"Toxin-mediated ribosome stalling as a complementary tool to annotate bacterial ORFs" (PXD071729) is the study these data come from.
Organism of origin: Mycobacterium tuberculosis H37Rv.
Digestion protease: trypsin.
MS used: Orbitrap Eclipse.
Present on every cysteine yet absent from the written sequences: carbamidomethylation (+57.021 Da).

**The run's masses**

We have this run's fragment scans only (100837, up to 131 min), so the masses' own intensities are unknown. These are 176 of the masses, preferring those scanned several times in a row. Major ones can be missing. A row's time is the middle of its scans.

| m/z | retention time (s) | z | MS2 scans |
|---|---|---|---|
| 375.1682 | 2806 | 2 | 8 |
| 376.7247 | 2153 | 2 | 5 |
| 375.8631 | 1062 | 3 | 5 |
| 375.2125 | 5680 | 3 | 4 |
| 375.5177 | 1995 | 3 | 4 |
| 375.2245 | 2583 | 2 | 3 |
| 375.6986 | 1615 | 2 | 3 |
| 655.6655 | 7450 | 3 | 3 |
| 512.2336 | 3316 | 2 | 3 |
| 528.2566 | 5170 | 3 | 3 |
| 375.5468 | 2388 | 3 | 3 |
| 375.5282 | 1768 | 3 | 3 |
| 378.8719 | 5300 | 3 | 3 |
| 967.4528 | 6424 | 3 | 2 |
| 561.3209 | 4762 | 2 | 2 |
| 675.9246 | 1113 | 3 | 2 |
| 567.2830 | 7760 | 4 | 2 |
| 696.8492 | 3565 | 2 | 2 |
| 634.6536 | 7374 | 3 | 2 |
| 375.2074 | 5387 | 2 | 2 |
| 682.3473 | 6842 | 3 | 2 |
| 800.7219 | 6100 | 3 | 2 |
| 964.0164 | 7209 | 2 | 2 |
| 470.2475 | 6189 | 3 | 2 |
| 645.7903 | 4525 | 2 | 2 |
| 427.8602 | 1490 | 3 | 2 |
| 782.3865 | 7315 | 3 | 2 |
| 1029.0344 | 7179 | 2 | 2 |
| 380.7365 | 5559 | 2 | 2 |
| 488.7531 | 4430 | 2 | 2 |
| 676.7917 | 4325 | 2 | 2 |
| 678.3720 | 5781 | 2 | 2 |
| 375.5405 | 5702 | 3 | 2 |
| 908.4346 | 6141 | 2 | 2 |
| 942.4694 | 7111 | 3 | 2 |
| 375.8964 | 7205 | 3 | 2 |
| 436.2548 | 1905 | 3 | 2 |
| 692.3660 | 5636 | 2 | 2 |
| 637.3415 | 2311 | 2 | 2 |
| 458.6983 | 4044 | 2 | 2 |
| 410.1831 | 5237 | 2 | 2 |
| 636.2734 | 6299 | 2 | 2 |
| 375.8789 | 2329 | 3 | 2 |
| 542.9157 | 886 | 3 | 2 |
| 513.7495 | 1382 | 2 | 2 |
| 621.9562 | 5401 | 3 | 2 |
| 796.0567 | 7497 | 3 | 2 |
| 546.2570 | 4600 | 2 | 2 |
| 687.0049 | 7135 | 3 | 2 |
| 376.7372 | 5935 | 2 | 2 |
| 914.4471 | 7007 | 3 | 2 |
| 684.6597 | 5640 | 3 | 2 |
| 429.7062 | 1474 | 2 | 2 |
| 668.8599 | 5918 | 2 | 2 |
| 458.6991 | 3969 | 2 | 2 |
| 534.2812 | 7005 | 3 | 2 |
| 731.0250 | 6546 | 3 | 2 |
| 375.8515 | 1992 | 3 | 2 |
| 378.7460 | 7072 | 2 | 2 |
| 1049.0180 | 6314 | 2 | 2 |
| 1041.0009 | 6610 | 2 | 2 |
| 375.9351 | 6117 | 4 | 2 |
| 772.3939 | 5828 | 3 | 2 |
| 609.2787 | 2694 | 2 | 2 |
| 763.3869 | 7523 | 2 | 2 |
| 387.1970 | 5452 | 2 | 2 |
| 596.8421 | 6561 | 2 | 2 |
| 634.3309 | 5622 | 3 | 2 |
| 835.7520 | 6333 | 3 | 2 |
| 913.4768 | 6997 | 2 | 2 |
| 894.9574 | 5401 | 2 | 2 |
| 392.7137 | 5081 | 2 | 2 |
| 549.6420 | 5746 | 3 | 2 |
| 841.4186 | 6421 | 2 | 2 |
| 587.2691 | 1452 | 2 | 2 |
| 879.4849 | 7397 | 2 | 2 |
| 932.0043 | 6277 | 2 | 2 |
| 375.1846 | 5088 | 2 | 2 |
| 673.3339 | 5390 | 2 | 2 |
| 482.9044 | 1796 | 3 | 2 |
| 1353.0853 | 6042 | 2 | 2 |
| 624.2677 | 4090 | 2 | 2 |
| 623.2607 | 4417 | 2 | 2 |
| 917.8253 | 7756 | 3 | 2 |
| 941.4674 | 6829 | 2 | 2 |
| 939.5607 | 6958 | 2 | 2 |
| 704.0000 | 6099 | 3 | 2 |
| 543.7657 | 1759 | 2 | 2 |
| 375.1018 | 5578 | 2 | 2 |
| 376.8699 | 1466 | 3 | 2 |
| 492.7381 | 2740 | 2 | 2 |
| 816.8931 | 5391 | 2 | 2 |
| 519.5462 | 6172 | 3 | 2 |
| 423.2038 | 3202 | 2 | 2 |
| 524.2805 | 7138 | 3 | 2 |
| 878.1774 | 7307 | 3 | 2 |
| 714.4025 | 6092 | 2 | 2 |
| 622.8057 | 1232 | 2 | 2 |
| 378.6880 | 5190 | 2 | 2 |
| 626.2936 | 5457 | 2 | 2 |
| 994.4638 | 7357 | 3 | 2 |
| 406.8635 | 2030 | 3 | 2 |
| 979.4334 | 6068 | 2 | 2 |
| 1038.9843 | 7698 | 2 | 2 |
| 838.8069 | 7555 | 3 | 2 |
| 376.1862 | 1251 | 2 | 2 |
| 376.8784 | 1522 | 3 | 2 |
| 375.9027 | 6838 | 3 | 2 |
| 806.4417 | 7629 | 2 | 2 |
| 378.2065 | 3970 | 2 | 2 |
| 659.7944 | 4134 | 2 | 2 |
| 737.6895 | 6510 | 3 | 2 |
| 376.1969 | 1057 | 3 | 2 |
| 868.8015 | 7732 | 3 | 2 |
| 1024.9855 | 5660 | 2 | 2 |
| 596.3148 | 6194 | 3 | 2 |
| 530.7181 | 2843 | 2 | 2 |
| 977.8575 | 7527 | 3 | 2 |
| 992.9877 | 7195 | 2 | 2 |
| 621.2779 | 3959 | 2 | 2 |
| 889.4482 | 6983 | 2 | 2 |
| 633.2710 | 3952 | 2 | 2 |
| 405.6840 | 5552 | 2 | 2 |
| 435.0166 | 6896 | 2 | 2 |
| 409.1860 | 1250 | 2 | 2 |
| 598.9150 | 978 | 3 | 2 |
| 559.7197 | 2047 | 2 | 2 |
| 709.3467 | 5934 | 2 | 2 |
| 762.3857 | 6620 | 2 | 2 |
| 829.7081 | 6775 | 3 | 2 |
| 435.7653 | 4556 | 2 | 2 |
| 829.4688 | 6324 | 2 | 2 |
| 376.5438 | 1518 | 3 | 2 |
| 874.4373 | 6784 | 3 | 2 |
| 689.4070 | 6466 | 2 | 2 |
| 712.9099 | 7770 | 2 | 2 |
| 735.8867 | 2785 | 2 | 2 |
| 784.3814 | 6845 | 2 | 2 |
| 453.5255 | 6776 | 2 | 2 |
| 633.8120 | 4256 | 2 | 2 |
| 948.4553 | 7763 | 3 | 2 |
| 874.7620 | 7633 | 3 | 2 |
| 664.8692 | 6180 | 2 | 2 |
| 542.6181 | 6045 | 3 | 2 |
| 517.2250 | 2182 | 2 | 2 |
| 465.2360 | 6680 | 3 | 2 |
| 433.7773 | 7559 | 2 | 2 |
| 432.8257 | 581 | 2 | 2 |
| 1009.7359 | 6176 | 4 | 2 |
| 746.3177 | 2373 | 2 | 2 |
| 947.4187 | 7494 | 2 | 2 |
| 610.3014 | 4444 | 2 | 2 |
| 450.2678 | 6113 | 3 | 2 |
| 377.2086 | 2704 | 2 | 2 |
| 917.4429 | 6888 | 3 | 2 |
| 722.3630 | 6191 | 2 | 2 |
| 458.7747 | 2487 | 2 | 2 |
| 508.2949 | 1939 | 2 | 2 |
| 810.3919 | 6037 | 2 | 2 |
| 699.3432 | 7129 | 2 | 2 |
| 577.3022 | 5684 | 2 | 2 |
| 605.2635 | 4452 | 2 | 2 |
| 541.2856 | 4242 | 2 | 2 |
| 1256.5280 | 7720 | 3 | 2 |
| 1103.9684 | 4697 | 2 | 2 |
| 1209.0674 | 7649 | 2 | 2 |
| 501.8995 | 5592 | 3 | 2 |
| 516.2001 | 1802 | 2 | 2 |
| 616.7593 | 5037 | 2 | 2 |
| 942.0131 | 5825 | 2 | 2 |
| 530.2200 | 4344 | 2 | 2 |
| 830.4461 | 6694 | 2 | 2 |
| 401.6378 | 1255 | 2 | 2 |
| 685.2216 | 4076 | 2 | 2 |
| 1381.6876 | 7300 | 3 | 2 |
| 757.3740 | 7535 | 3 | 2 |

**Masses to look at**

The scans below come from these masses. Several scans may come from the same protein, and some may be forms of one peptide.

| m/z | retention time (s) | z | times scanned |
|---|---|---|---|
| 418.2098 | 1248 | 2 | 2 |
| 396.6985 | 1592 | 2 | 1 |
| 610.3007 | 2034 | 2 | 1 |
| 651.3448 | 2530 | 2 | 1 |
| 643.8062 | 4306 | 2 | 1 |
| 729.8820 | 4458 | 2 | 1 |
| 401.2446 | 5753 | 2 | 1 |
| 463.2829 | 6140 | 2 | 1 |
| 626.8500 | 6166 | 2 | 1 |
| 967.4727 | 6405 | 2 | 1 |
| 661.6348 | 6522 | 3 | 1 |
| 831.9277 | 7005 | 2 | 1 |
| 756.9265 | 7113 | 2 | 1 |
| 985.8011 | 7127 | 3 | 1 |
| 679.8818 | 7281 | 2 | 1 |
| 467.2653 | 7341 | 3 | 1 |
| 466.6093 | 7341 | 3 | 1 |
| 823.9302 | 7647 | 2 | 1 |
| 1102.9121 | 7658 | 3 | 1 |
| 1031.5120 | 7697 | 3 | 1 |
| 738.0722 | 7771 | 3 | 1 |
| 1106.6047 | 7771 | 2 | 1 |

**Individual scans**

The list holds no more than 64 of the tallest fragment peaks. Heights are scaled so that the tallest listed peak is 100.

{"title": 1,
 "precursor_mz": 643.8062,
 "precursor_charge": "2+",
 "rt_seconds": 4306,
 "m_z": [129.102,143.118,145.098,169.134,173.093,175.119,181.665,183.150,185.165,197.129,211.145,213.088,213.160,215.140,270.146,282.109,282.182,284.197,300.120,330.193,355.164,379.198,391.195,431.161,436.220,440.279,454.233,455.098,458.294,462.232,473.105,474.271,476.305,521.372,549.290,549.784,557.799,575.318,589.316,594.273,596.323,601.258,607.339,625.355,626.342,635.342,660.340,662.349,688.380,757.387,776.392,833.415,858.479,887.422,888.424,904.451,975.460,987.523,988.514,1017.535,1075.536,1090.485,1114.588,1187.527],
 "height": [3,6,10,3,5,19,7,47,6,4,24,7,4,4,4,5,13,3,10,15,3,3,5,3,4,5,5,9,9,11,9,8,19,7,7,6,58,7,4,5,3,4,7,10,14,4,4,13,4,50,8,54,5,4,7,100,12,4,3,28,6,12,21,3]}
Fragment matches: 175.119 [y1 +R], 474.271 [y4 +AVE], 660.340 [y6 +AD], 757.387 [y7 +P], 379.198 [y7++], 888.424 [y8 +M], 975.460 [y9 +S], 1090.485 [y10 +D], 1187.527 [y11 +P], 594.273 [y11++], 197.129 [b2 +VP], 169.134 [a2]
Interpretation: VPDSMPADAVER - almost certain, 99%
From: Possible muconolactone isomerase (Rv0316, O07243)
Likely also present: TAPLAGNSIATDR [z=2] - 173.093 [b2], 270.146 [b3], 391.195 [y3], 462.232 [y4], 575.318 [y5], 662.349 [y6], 776.392 [y7], 833.415 [y8], 904.451 [y9], 1017.535 [y10], 1114.588 [y11]

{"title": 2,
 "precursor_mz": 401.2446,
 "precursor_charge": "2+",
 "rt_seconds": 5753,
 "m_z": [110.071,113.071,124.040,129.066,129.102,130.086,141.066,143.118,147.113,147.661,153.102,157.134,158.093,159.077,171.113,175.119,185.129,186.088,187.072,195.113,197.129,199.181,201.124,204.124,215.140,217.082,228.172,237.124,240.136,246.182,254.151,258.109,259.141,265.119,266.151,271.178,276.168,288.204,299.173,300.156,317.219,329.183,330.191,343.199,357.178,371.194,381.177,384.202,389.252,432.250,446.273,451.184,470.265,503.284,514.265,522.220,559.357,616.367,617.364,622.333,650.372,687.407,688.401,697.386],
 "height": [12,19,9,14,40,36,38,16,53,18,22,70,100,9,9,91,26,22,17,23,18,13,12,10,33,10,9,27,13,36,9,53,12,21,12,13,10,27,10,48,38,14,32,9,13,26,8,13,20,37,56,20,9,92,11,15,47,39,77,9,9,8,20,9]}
Fragment matches: 175.119 [y1 +R], 276.168 [y2 +T], 389.252 [y3 +L], 617.364 [y5 +DI], 688.401 [y6 +A], 185.129 [b2 +LA], 300.156 [b3 +D], 158.093 [y1-NH3], 259.141 [y2-NH3], 157.134 [a2]
Interpretation: LADILTR - about even, 60%; alternatively LALDLTR - about even, 40%
Another sequence also explains some of the peaks.
From: Possible transcriptional regulatory protein (Rv0339c, O33269), if the peptide is right

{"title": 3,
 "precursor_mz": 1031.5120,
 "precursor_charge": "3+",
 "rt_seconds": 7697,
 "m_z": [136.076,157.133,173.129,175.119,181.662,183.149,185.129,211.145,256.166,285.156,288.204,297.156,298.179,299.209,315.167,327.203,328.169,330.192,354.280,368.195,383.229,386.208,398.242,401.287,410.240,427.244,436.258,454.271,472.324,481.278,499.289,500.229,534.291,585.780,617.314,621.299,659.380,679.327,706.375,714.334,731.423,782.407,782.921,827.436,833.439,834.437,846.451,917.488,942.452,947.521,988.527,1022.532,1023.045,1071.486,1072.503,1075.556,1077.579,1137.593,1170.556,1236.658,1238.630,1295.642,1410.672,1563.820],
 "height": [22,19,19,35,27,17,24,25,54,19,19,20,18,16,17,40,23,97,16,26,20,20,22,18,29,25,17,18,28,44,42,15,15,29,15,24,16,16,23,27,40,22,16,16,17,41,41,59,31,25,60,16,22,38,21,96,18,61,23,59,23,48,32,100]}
Fragment matches: 175.119 [y1 +R], 288.204 [y2 +L], 401.287 [y3 +L], 472.324 [y4 +A], 731.423 [y6 +CV], 846.451 [y7 +D], 917.488 [y8 +A], 988.527 [y9 +A], 1075.556 [y10 +S], 1238.630 [y11 +Y], 1295.642 [y12 +G], 1410.672 [y13 +D], 298.179 [b3 +SIP], 173.129 [a2], 136.076 [Y immonium]
Interpretation: SIPLSSDVDLDEVAAGLDGYSAADCVALLR - highly likely, 90%
From: Conserved ATPase (Rv0435c, P96281)

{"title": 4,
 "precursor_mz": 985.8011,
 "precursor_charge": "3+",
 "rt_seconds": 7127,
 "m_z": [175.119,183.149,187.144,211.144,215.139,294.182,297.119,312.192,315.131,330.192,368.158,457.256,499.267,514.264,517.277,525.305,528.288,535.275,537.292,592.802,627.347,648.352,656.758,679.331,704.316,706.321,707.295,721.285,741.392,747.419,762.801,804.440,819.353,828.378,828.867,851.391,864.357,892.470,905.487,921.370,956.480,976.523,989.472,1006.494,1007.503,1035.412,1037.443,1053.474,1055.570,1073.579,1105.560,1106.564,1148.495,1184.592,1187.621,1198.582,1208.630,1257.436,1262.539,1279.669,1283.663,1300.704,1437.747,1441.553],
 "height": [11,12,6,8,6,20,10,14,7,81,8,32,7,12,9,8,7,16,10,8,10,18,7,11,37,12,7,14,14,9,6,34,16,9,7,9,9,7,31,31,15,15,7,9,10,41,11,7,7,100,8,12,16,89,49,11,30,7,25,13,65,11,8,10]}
Fragment matches: 175.119 [y1 +R], 648.352 [y5], 747.419 [y6 +V], 804.440 [y7 +G], 905.487 [y8 +T], 976.523 [y9 +A], 1073.579 [y10 +P], 537.292 [y10++], 1187.621 [y11 +N], 1300.704 [y12 +I], 851.391 [b8], 656.758 [b12++], 1441.553 [b13 +E], 721.285 [b13++], 1055.570 [y10-H2O], 528.288 [y10-H2O++]
Interpretation: LADGEEVHGECDELTINPATGVLTVCR - almost certain, 99%
From: Uncharacterized protein Rv2386A/RVBD_2386A (Rv2386A, I6YD99)
Likely also present: RLEDINSQLDVPITVNINGCPNSCAR [z=3] - 514.264 [b4], 627.347 [b5], 704.316 [y6], 741.392 [b6], 921.370 [y8], 956.480 [b8], 1035.412 [y9], 1148.495 [y10], 1184.592 [b10], 1262.539 [y11], 1283.663 [b11]

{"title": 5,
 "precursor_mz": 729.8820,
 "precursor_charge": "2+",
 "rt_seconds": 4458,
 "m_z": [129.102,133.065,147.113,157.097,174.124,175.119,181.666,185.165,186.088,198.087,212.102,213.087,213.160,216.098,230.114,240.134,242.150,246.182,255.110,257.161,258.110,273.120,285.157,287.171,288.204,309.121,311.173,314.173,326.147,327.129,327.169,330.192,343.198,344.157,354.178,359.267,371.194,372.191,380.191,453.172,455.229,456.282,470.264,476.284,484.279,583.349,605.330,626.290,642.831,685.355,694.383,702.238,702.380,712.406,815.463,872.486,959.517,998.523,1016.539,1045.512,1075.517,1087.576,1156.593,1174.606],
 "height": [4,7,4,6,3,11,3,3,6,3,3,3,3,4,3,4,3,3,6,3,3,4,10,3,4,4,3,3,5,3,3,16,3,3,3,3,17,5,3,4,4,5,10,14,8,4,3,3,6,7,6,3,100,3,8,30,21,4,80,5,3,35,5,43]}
Fragment matches: 175.119 [y1 +R], 288.204 [y2 +L], 476.284 [y4 +ST], 605.330 [y5 +E], 702.380 [y6 +P], 815.463 [y7 +I], 872.486 [y8 +G], 959.517 [y9 +S], 1016.539 [y10 +G], 1087.576 [y11 +A], 1174.606 [y12 +S], 157.097 [b2 +VG], 285.157 [b3 +Q], 372.191 [b4 +S], 685.355 [y6-NH3], 998.523 [y10-H2O], 1156.593 [y12-H2O], 642.831 [y13-H2O++], 354.178 [b4-H2O], 626.290 [b8-H2O], 129.102 [a2], 257.161 [a3], 186.088 [GQ internal], 198.087 [QS-H2O internal], 216.098 [QS internal], 255.110 [GQS-H2O internal], 273.120 [GQS internal], 344.157 [GQSA internal]
Interpretation: VGQSAGSGIPESTLR - almost certain, 99%
From: PPE family protein PPE52 (PPE52, I6X6H8)

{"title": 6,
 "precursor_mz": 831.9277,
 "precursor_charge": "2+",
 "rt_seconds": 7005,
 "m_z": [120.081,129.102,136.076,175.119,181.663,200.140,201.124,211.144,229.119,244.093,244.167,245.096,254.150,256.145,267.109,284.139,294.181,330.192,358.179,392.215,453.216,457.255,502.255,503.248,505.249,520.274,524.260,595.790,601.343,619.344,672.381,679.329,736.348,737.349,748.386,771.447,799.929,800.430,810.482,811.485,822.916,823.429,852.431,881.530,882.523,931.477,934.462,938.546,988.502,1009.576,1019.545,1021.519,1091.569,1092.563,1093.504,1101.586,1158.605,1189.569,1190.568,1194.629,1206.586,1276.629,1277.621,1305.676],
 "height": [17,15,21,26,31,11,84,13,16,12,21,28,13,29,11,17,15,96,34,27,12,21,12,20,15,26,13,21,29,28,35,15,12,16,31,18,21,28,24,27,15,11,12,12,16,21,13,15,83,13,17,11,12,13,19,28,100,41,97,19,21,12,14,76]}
Fragment matches: 175.119 [y1 +R], 601.343 [y7], 672.381 [y8 +A], 771.447 [y9 +V], 931.477 [y10 +C], 988.502 [y11 +G], 1101.586 [y12 +L], 1158.605 [y13 +G], 1305.676 [y14 +F], 245.096 [b2 +M(+15.99)P], 358.179 [b3 +L], 505.249 [b4 +F], 1190.568 [b12], 294.181 [b3-CH4SO], 799.929 [precursor-CH4SO++], 822.916 [precursor-H2O++], 120.081 [F immonium], 800.430 [precursor-CH4SO++ M+1]
Interpretation: M(+15.99)PLFGLGCVAGAAGVAR - almost certain, 99%
From: Methyl-branched alkylpyrone synthesis polyketide synthase-like Pks11 (pks11, P9WPF3)

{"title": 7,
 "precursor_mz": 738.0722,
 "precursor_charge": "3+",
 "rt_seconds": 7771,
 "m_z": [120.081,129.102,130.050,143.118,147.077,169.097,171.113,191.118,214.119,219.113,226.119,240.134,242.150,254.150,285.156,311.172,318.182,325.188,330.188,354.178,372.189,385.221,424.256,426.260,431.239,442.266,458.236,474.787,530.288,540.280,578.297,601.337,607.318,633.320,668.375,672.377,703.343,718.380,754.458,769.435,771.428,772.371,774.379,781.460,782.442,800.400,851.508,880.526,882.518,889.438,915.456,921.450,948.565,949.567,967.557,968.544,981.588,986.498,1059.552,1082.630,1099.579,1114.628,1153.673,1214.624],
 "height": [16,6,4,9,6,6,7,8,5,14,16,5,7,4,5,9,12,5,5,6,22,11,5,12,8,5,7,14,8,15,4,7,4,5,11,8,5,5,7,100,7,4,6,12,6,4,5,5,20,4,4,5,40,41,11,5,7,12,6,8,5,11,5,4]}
Fragment matches: 431.239 [y4], 601.337 [y6 +AV], 672.377 [y7 +A], 769.435 [y8 +P], 385.221 [y8++], 882.518 [y9 +L], 981.588 [y10 +V], 1082.630 [y11 +T], 1153.673 [y12 +A], 171.113 [b2 +AV], 242.150 [b3 +A], 442.266 [b5 +SI], 718.380 [b7 +FE], 1059.552 [b11], 668.375 [y14-NH3++], 311.172 [b4-H2O], 424.256 [b5-H2O], 1214.624 [b13-NH3], 143.118 [a2], 240.134 [PAA internal], 120.081 [F immonium]
Interpretation: AVASIFEAAQAATVLPAAVAANR - almost certain, 99%
From: PPE family protein PPE52 (PPE52, I6X6H8)
Likely also present: FAVLSDPQGAIFSVLKPAPQQ [z=3] - 147.077 [y1], 219.113 [b2], 318.182 [b3], 372.189 [y3], 540.280 [y5], 781.460 [y7], 880.526 [y8], 915.456 [b9], 967.557 [y9], 986.498 [b10], 1099.579 [b11], 1114.628 [y10]

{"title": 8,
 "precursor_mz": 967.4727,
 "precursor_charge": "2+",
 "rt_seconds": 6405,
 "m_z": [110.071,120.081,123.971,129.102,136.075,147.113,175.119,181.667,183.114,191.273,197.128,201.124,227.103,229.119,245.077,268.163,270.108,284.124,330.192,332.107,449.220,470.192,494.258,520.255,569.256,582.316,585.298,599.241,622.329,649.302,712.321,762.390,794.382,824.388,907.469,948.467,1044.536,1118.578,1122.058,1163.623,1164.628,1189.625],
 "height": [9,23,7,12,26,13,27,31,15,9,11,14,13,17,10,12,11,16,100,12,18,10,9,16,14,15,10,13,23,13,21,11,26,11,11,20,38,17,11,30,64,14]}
Fragment matches: 147.113 [y1 +K], 449.220 [y4 +CAA], 520.255 [y5 +A], 649.302 [y6 +E], 762.390 [y7 +L], 948.467 [y8 +W], 1118.578 [y10 +GL], 1189.625 [y11 +A], 229.119 [b2 +ID], 129.102 [y1-H2O], 1044.536 [y9-NH3], 201.124 [a2]
Interpretation: IDESQTAAGLWLEACAAK - almost certain, 99%
From: Probable enoyl-CoA hydratase EchA16 (Enoyl hydrase) (Unsaturated acyl-CoA hydratase) (Crotonase) (echA16, I6YEH6)

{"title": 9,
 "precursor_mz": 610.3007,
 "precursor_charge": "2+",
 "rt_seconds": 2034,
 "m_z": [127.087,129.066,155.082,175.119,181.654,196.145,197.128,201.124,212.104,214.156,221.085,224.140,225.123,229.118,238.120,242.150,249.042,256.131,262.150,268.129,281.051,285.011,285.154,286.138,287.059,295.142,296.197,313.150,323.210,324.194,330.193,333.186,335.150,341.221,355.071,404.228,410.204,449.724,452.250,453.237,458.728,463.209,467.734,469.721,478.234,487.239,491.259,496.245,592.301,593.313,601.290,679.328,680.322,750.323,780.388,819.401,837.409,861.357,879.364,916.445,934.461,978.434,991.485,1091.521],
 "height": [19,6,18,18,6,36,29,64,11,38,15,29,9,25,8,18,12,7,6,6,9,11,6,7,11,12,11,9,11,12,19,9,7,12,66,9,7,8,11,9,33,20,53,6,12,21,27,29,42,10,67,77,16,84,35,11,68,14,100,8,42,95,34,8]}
Fragment matches: 175.119 [y1 +R], 262.150 [y2 +S], 333.186 [y3 +A], 404.228 [y4 +A], 491.259 [y5 +S], 592.301 [y6 +T], 679.328 [y7 +S], 780.388 [y8 +T], 837.409 [y9 +G], 934.461 [y10 +P], 467.734 [y10++], 991.485 [y11 +G], 496.245 [y11++], 229.118 [b2 +DL], 286.138 [b3 +G], 819.401 [y9-H2O], 410.204 [y9-H2O++], 916.445 [y10-H2O], 458.728 [y10-H2O++], 487.239 [y11-H2O++], 268.129 [b3-H2O], 201.124 [a2], 601.290 [precursor-H2O++], 127.087 [GP-CO internal], 155.082 [GP internal], 212.104 [GPG internal], 238.120 [PGT-H2O internal], 256.131 [PGT internal], 313.150 [GPGT internal]
Interpretation: DLGPGTSTSAASR - almost certain, 99%
From: Conserved ATPase (Rv0435c, P96281)
Likely also present: QLVEASEQCR [z=2] - 242.150 [b2], 335.150 [y2], 341.221 [b3], 463.209 [y3], 750.323 [y6], 879.364 [y7], 978.434 [y8], 1091.521 [y9]

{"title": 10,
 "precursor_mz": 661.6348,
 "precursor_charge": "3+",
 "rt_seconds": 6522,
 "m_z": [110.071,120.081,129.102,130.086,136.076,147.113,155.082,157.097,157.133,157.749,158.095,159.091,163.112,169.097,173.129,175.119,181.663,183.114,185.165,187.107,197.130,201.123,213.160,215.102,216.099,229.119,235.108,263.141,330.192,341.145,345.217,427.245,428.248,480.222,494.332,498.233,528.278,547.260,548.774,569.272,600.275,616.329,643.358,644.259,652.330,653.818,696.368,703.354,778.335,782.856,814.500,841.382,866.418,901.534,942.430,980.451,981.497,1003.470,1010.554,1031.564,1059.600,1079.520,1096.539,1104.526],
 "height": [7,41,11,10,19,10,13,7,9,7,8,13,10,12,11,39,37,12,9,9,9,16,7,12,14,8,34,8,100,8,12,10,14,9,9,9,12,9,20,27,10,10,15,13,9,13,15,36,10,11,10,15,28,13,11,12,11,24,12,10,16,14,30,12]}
Fragment matches: 175.119 [y1 +R], 616.329 [y5], 703.354 [y6 +S], 866.418 [y7 +Y], 1003.470 [y8 +H], 1104.526 [y9 +T], 653.818 [y11++ +TT], 782.856 [y13++ +EE], 942.430 [y16++ +DGF], 215.102 [b2 +VD], 778.335 [b7], 158.095 [y1-NH3], 187.107 [a2], 110.071 [H immonium], 120.081 [F immonium], 136.076 [Y immonium], 159.091 [W immonium]
Interpretation: VDGFEETTTHYSPSAWR - almost certain, 99%
From: Uncharacterized protein Rv2386A/RVBD_2386A (Rv2386A, I6YD99)

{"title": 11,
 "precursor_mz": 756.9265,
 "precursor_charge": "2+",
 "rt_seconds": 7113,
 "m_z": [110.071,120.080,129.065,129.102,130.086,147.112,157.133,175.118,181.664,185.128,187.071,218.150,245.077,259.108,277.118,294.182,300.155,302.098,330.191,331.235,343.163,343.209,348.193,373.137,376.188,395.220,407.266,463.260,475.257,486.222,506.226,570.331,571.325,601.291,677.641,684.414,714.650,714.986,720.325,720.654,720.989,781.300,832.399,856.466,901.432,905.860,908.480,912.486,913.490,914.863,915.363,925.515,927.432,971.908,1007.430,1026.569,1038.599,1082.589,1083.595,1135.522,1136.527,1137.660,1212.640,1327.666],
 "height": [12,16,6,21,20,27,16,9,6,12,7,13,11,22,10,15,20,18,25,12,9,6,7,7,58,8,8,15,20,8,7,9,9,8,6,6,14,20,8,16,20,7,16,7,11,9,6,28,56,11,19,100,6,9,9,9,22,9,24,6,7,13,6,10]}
Fragment matches: 175.118 [y1 +R], 925.515 [y8], 463.260 [y8++], 1038.599 [y9 +L], 1137.660 [y10 +V], 277.118 [b2 +(+42.01)-SF], 376.188 [b3 +V], 475.257 [b4 +V], 908.480 [y8-NH3], 259.108 [b2-H2O], 570.331 [b5-H2O], 348.193 [a3], 120.080 [F immonium]
Interpretation: (+42.01)-SFVVLPPEINSLR - highly likely, 90%
From: PPE family protein PPE52 (PPE52, I6X6H8)
Likely also present: LADEGIGGDIYLFK [z=2] - 147.112 [y1], 185.128 [b2], 294.182 [y2], 300.155 [b3], 407.266 [y3], 486.222 [b5], 912.486 [y8], 1082.589 [y10]

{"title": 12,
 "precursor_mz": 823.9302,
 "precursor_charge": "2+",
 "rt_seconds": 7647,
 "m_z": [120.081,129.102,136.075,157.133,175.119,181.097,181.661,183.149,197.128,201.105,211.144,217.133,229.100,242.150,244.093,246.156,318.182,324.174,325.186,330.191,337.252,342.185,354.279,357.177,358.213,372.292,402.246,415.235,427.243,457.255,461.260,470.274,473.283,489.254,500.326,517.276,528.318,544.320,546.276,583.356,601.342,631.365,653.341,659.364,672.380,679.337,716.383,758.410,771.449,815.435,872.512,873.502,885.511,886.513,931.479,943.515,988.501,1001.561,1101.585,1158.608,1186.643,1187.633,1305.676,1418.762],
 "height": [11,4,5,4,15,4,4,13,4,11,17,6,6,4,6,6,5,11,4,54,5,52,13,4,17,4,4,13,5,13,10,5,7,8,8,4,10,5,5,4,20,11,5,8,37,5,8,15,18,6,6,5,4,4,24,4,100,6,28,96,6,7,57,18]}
Relative to scan 6, this peptide measures about 15.99 Da lighter. The peaks in common include that scan's y7, y8, y9, y10, y11, y12, y13 and y14. Moved by the same mass: scan 6's b2 to 229.100, b3 to 342.185, b4 to 489.254.
Fragment matches: 175.119 [y1 +R], 246.156 [y2 +A], 402.246 [y4 +GV], 473.283 [y5 +A], 544.320 [y6 +A], 601.342 [y7 +G], 672.380 [y8 +A], 771.449 [y9 +V], 931.479 [y10 +C], 988.501 [y11 +G], 1101.585 [y12 +L], 1158.608 [y13 +G], 1305.676 [y14 +F], 653.341 [y14++], 1418.762 [y15 +L], 758.410 [y16++ +P], 229.100 [b2 +MP], 342.185 [b3 +L], 489.254 [b4 +F], 546.276 [b5 +G], 659.364 [b6 +L], 716.383 [b7 +G], 324.174 [b3-H2O], 201.105 [a2], 461.260 [a4], 631.365 [a6], 183.149 [PL-CO internal], 211.144 [PL internal], 318.182 [LFG internal], 358.213 [PLF internal], 415.235 [PLFG internal], 528.318 [PLFGL internal], 120.081 [F immonium]
Interpretation: MPLFGLGCVAGAAGVAR - almost certain, 99%
From: Methyl-branched alkylpyrone synthesis polyketide synthase-like Pks11 (pks11, P9WPF3)

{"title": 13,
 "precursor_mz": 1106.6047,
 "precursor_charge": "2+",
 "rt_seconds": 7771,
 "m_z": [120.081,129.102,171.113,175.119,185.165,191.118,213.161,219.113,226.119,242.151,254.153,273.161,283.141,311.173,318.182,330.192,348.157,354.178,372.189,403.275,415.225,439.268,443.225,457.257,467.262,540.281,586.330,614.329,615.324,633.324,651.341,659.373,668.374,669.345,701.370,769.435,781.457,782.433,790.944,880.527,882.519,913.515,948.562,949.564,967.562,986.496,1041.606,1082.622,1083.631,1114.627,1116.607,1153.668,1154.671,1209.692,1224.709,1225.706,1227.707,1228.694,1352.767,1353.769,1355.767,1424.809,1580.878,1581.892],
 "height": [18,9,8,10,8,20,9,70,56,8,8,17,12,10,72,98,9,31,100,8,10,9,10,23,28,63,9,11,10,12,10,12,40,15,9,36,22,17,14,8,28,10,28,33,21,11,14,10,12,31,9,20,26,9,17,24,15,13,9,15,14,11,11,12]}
The same neutral mass as scan 7, in a different charge state and at about the same time. Shared peaks include scan 7's b2, b3, y8, y9 and y12.
Fragment matches: 175.119 [y1 +R], 769.435 [y8], 882.519 [y9 +L], 1153.668 [y12 +ATV], 1224.709 [y13 +A], 1352.767 [y14 +Q], 171.113 [b2 +AV], 242.151 [b3 +A], 668.374 [y14-NH3++], 311.173 [b4-H2O], 120.081 [F immonium], 1154.671 [y12 M+1], 1225.706 [y13 M+1], 1353.769 [y14 M+1]
Interpretation: AVASIFEAAQAATVLPAAVAANR - highly likely, 90%
From: PPE family protein PPE52 (PPE52, I6X6H8)
Likely also present: FAVLSDPQGAIFSVLKPAPQQ [z=2] - 219.113 [b2], 318.182 [b3], 372.189 [y3], 443.225 [y4], 540.281 [y5], 633.324 [b6], 781.457 [y7], 880.527 [y8], 967.562 [y9], 986.496 [b10], 1114.627 [y10], 1227.707 [y11], 1355.767 [y13], 1580.878 [y15]

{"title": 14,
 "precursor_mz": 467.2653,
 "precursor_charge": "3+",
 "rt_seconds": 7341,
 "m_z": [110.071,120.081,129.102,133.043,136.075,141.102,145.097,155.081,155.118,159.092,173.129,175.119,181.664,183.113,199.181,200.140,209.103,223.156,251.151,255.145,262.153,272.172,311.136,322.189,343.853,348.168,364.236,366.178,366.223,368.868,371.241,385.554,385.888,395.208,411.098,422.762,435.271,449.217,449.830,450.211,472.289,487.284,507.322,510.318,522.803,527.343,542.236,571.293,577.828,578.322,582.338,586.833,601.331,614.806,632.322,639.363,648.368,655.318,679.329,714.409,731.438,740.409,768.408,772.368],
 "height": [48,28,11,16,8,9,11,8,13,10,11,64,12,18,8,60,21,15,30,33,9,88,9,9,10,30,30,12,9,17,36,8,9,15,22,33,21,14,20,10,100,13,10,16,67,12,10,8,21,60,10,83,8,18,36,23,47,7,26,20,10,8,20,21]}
Fragment matches: 175.119 [y1 +R], 527.343 [y4 +PVR], 731.438 [y6 +GF], 366.223 [y6++], 422.762 [y7++ +I], 487.284 [y8++ +E], 522.803 [y9++ +A], 586.833 [y10++ +Q], 510.318 [y4-NH3], 714.409 [y6-NH3], 577.828 [y10-H2O++], 578.322 [y10-NH3++], 200.140 [a2], 120.081 [F immonium]
Interpretation: NLQAEIGFPVRR - almost certain, 99%
From: Restriction endonuclease (Rv3190c, O53336)

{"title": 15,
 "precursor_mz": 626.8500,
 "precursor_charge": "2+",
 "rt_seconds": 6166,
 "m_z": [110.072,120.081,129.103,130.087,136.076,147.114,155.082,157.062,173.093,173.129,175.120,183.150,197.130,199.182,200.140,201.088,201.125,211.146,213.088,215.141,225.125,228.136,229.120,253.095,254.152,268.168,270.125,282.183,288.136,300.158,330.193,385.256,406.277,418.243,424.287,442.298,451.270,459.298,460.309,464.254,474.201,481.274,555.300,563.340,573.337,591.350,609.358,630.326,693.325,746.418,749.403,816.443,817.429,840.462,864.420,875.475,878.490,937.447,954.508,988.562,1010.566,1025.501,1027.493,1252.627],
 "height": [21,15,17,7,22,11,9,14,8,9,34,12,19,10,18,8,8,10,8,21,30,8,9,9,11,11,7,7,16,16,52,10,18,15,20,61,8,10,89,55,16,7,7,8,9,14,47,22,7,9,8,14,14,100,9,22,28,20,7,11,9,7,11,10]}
Fragment matches: 175.120 [y1 +R], 418.243 [y4 +AAT], 630.326 [y6 +PD], 840.462 [y8 +PL], 1010.566 [y10 +GL], 300.158 [b3 +ELG], 225.125 [b2-H2O], 215.141 [a2], 268.168 [GLP internal]
Interpretation: ELGLPLPDAATR - almost certain, 99%
From: Conserved ATPase (Rv0435c, P96281)

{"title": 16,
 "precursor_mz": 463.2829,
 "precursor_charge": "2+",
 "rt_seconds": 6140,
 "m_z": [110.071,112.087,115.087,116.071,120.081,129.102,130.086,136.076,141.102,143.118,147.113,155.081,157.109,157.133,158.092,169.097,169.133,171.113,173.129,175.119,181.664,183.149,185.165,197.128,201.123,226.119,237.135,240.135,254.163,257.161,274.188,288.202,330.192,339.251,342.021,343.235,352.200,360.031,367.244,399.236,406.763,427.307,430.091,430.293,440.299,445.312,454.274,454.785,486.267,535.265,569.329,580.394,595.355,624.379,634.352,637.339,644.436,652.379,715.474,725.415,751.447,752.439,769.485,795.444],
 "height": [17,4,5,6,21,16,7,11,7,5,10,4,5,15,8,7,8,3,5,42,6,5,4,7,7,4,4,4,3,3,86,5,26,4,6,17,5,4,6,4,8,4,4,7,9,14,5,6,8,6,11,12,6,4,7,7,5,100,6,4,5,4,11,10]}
Fragment matches: 175.119 [y1 +R], 274.188 [y2 +V], 486.267 [y4 +PD], 171.113 [b2 +LG], 440.299 [b4 +LR], 652.379 [b6 +PD], 751.447 [b7 +V], 157.109 [y1-H2O], 158.092 [y1-NH3], 257.161 [y2-NH3], 795.444 [y7-NH3], 143.118 [a2], 624.379 [a6], 454.274 [precursor-H2O++], 254.163 [RP internal], 367.244 [LRP internal], 112.087 [R-NH3 immonium]
Interpretation: LGLRPDVR - more likely than not, 80%
From: Methyl-branched alkylpyrone synthesis polyketide synthase-like Pks11 (pks11, P9WPF3), if the peptide is right

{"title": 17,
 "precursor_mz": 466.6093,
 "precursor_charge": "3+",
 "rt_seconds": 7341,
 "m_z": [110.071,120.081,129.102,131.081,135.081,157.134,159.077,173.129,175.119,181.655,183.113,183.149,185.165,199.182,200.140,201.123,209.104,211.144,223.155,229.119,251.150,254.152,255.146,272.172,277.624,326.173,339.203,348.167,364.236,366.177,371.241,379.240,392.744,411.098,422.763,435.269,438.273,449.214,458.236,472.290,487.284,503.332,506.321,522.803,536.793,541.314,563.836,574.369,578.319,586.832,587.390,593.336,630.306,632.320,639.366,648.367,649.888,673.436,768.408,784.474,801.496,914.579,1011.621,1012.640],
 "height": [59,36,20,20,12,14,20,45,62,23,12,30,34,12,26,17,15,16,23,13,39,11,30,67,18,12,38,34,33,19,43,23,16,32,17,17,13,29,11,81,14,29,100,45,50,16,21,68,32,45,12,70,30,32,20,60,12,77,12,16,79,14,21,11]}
Fragment matches: 503.332 [y4], 574.369 [y5 +A], 673.436 [y6 +V], 801.496 [y7 +Q], 914.579 [y8 +L], 506.321 [y9++ +P], 563.836 [y10++ +D], 159.077 [b2 +AS], 129.102 [y1-H2O], 200.140 [y3-NH3++], 784.474 [y7-NH3], 254.152 [b3-H2O], 131.081 [a2], 326.173 [LDP internal], 339.203 [PLQ internal], 438.273 [PLQV internal]
Interpretation: ASLDPLQVASLRK - almost certain, 99%
From: Conserved ATPase (Rv0435c, P96281)

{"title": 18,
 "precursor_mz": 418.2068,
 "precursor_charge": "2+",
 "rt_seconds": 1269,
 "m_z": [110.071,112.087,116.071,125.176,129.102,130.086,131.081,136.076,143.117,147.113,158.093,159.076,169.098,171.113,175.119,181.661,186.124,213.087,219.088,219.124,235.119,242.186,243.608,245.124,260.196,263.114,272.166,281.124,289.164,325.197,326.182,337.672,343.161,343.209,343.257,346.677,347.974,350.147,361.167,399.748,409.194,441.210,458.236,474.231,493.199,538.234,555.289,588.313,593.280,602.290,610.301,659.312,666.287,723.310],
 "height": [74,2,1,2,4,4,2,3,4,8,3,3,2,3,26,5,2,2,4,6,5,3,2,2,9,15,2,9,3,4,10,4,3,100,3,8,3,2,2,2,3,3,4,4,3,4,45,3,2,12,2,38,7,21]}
Fragment matches: 175.119 [y1 +R], 343.209 [y3 +PA], 458.236 [y4 +D], 555.289 [y5 +P], 346.677 [y6++ +H], 281.124 [b2 +(+42.01)-TH], 493.199 [b4 +PD], 158.093 [y1-NH3], 325.197 [y3-H2O], 326.182 [y3-NH3], 441.210 [y4-NH3], 337.672 [y6-H2O++], 263.114 [b2-H2O], 116.071 [a1], 169.098 [PA internal], 213.087 [PD internal], 235.119 [HP internal], 350.147 [HPD internal], 110.071 [H immonium], 112.087 [R-NH3 immonium]
Interpretation: (+42.01)-THPDPAR - almost certain, 99%
From: Conserved ATPase (Rv0435c, P96281)

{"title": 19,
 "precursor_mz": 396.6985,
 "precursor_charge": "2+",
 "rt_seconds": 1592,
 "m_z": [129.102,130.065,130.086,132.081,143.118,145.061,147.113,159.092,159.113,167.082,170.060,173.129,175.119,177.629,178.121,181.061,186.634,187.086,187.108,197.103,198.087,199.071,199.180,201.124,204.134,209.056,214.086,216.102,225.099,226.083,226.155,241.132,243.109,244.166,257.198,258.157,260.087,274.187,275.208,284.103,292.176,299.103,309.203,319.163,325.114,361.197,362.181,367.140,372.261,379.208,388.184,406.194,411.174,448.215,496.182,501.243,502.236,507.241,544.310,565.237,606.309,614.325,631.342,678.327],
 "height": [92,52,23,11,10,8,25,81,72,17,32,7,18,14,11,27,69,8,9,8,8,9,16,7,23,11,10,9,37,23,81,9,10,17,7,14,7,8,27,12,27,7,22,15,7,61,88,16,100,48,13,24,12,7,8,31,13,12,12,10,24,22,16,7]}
Fragment matches: 147.113 [y1 +K], 507.241 [y5], 606.309 [y6 +V], 129.102 [y1-H2O], 130.086 [y1-NH3], 258.157 [a2], 388.184 [precursor-NH3++], 159.092 [W immonium]
Interpretation: WVGSSEK - more likely than not, 65%
From: Conserved ATPase (Rv0435c, P96281), if the peptide is right

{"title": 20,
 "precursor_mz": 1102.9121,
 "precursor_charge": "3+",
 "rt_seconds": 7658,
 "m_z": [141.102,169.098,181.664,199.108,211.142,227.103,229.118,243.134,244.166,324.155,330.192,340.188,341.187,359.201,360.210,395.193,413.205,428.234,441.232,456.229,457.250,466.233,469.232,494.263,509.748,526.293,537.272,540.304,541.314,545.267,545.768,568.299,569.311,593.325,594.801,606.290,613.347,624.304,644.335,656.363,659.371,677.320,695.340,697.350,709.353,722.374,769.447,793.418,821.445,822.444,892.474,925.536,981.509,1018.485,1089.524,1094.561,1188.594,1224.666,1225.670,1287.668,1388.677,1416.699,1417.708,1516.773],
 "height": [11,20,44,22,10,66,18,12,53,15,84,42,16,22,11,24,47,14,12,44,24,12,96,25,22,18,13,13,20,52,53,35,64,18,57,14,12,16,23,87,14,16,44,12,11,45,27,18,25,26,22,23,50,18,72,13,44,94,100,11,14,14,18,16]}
Fragment matches: 244.166 [y2 +PK], 656.363 [y6], 769.447 [y7 +L], 925.536 [y9 +GV], 1224.666 [y12 +PAM], 169.098 [b2 +AP], 395.193 [b4 +EP], 466.233 [b5 +A], 537.272 [b6 +A], 624.304 [b7 +S], 695.340 [b8 +A], 1018.485 [b11 +PPE], 1089.524 [b12 +A], 1188.594 [b13 +V], 1287.668 [b14 +V], 1416.699 [b15 +E], 341.187 [y3-H2O], 441.232 [y4-NH3], 606.290 [b7-H2O], 677.320 [b8-H2O], 141.102 [a2], 324.155 [PEP internal], 340.188 [PEL internal], 413.205 [PTVD internal], 456.229 [PAMGV internal], 469.232 [PELE internal], 494.263 [PPEAV internal], 568.299 [PELEV internal], 569.311 [PAMGVL internal], 1225.670 [y12 M+1], 1417.708 [b15 M+1]
Interpretation: APEPAASAPPEAVVEVPELEVPAMGVLPTVDPK - almost certain, 98%
From: PPE family protein PPE52 (PPE52, I6X6H8)

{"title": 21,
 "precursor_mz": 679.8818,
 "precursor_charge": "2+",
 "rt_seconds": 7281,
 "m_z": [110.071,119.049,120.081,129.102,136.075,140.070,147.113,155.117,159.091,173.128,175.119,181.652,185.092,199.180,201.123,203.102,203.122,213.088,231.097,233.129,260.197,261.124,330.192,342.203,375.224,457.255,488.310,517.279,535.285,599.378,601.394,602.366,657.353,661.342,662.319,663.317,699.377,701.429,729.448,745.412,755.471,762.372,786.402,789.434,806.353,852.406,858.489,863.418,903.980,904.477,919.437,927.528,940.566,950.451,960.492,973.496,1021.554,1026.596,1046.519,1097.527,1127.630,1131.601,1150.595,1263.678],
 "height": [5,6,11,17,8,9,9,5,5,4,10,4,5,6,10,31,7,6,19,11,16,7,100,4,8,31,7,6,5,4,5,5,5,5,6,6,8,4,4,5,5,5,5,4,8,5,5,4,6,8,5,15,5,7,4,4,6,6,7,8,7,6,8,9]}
Fragment matches: 175.119 [y1 +R], 755.471 [y7], 927.528 [y9 +GD], 1026.596 [y10 +V], 1127.630 [y11 +T], 973.496 [b10], 203.122 [a2]
Interpretation: VMTVGDAVSLLPR isolated at M+1 - highly likely, 85%
From: Conserved ATPase (Rv0435c, P96281)

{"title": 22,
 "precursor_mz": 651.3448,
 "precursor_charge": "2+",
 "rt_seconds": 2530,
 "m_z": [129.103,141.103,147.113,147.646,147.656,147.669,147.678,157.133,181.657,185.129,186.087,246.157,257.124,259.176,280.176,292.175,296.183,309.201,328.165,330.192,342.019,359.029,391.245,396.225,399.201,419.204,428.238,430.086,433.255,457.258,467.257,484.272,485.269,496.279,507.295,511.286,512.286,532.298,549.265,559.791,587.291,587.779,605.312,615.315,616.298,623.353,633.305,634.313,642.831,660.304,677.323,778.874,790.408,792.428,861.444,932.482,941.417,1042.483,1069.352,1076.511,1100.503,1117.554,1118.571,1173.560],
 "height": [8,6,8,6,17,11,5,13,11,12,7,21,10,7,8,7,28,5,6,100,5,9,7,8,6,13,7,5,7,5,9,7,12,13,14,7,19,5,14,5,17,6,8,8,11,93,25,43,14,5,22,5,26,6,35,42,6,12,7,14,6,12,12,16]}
Fragment matches: 246.157 [y2 +AR], 549.265 [y5 +TSD], 677.323 [y6 +Q], 790.408 [y7 +L], 861.444 [y8 +A], 932.482 [y9 +A], 1117.554 [y11 +GQ], 185.129 [b2 +LA], 512.286 [b6], 157.133 [a2], 642.831 [precursor-NH3++], 257.124 [AGQ internal], 328.165 [AGQA internal]
Interpretation: LAGQAALQTSDAR - almost certain, 99%
From: Possible transcriptional regulatory protein (Rv0339c, O33269)

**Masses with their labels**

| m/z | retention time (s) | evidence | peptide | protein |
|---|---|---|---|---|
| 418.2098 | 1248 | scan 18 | (+42.01)-THPDPAR | Conserved ATPase (P96281) |
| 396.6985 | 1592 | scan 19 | WVGSSEK (uncertain) | Conserved ATPase (P96281), if the peptide is right |
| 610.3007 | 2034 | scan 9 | DLGPGTSTSAASR | Conserved ATPase (P96281) |
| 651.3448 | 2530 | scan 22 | LAGQAALQTSDAR | Possible transcriptional regulatory protein (O33269) |
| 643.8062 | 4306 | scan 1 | VPDSMPADAVER | Possible muconolactone isomerase (O07243) |
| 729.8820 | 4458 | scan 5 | VGQSAGSGIPESTLR | PPE52 |
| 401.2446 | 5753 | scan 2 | LADILTR (uncertain) | Possible transcriptional regulatory protein (O33269), if the peptide is right |
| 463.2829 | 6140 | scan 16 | LGLRPDVR (uncertain) | pks11, if the peptide is right |
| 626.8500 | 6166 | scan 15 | ELGLPLPDAATR | Conserved ATPase (P96281) |
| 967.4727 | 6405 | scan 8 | IDESQTAAGLWLEACAAK | echA16 |
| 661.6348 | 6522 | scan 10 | VDGFEETTTHYSPSAWR | Rv2386A |
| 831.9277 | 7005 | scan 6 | M(+15.99)PLFGLGCVAGAAGVAR | pks11 |
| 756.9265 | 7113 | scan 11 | (+42.01)-SFVVLPPEINSLR | PPE52 |
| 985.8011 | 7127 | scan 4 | LADGEEVHGECDELTINPATGVLTVCR | Rv2386A |
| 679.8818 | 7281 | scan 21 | VMTVGDAVSLLPR isolated at M+1 | Conserved ATPase (P96281) |
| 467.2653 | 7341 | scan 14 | NLQAEIGFPVRR | Restriction endonuclease (O53336) |
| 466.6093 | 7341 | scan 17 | ASLDPLQVASLRK | Conserved ATPase (P96281) |
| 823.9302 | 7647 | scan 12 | MPLFGLGCVAGAAGVAR | pks11 |
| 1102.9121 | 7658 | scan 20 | APEPAASAPPEAVVEVPELEVPAMGVLPTVDPK | PPE52 |
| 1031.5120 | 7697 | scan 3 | SIPLSSDVDLDEVAAGLDGYSAADCVALLR | Conserved ATPase (P96281) |
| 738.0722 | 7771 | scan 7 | AVASIFEAAQAATVLPAAVAANR | PPE52 |
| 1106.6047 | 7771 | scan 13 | AVASIFEAAQAATVLPAAVAANR | PPE52 |

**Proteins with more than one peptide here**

- Scans 3, 9, 15, 17, 18 and 21: 6 peptides of Conserved ATPase (Rv0435c, P96281). These scans cover residues 2-8, 126-151, 365-376, 648-677 and 707-719 of its 728 residues. Scan 19 may belong here too.
- Scans 4 and 10: 2 peptides of Uncharacterized protein Rv2386A/RVBD_2386A (Rv2386A, I6YD99). These scans cover residues 6-49 of its 69 residues.
- Scans 5, 7, 11, 13 and 20: 4 peptides of PPE family protein PPE52 (PPE52, I6X6H8). These scans cover residues 2-14, 92-114, 306-338 and 351-365 of its 409 residues.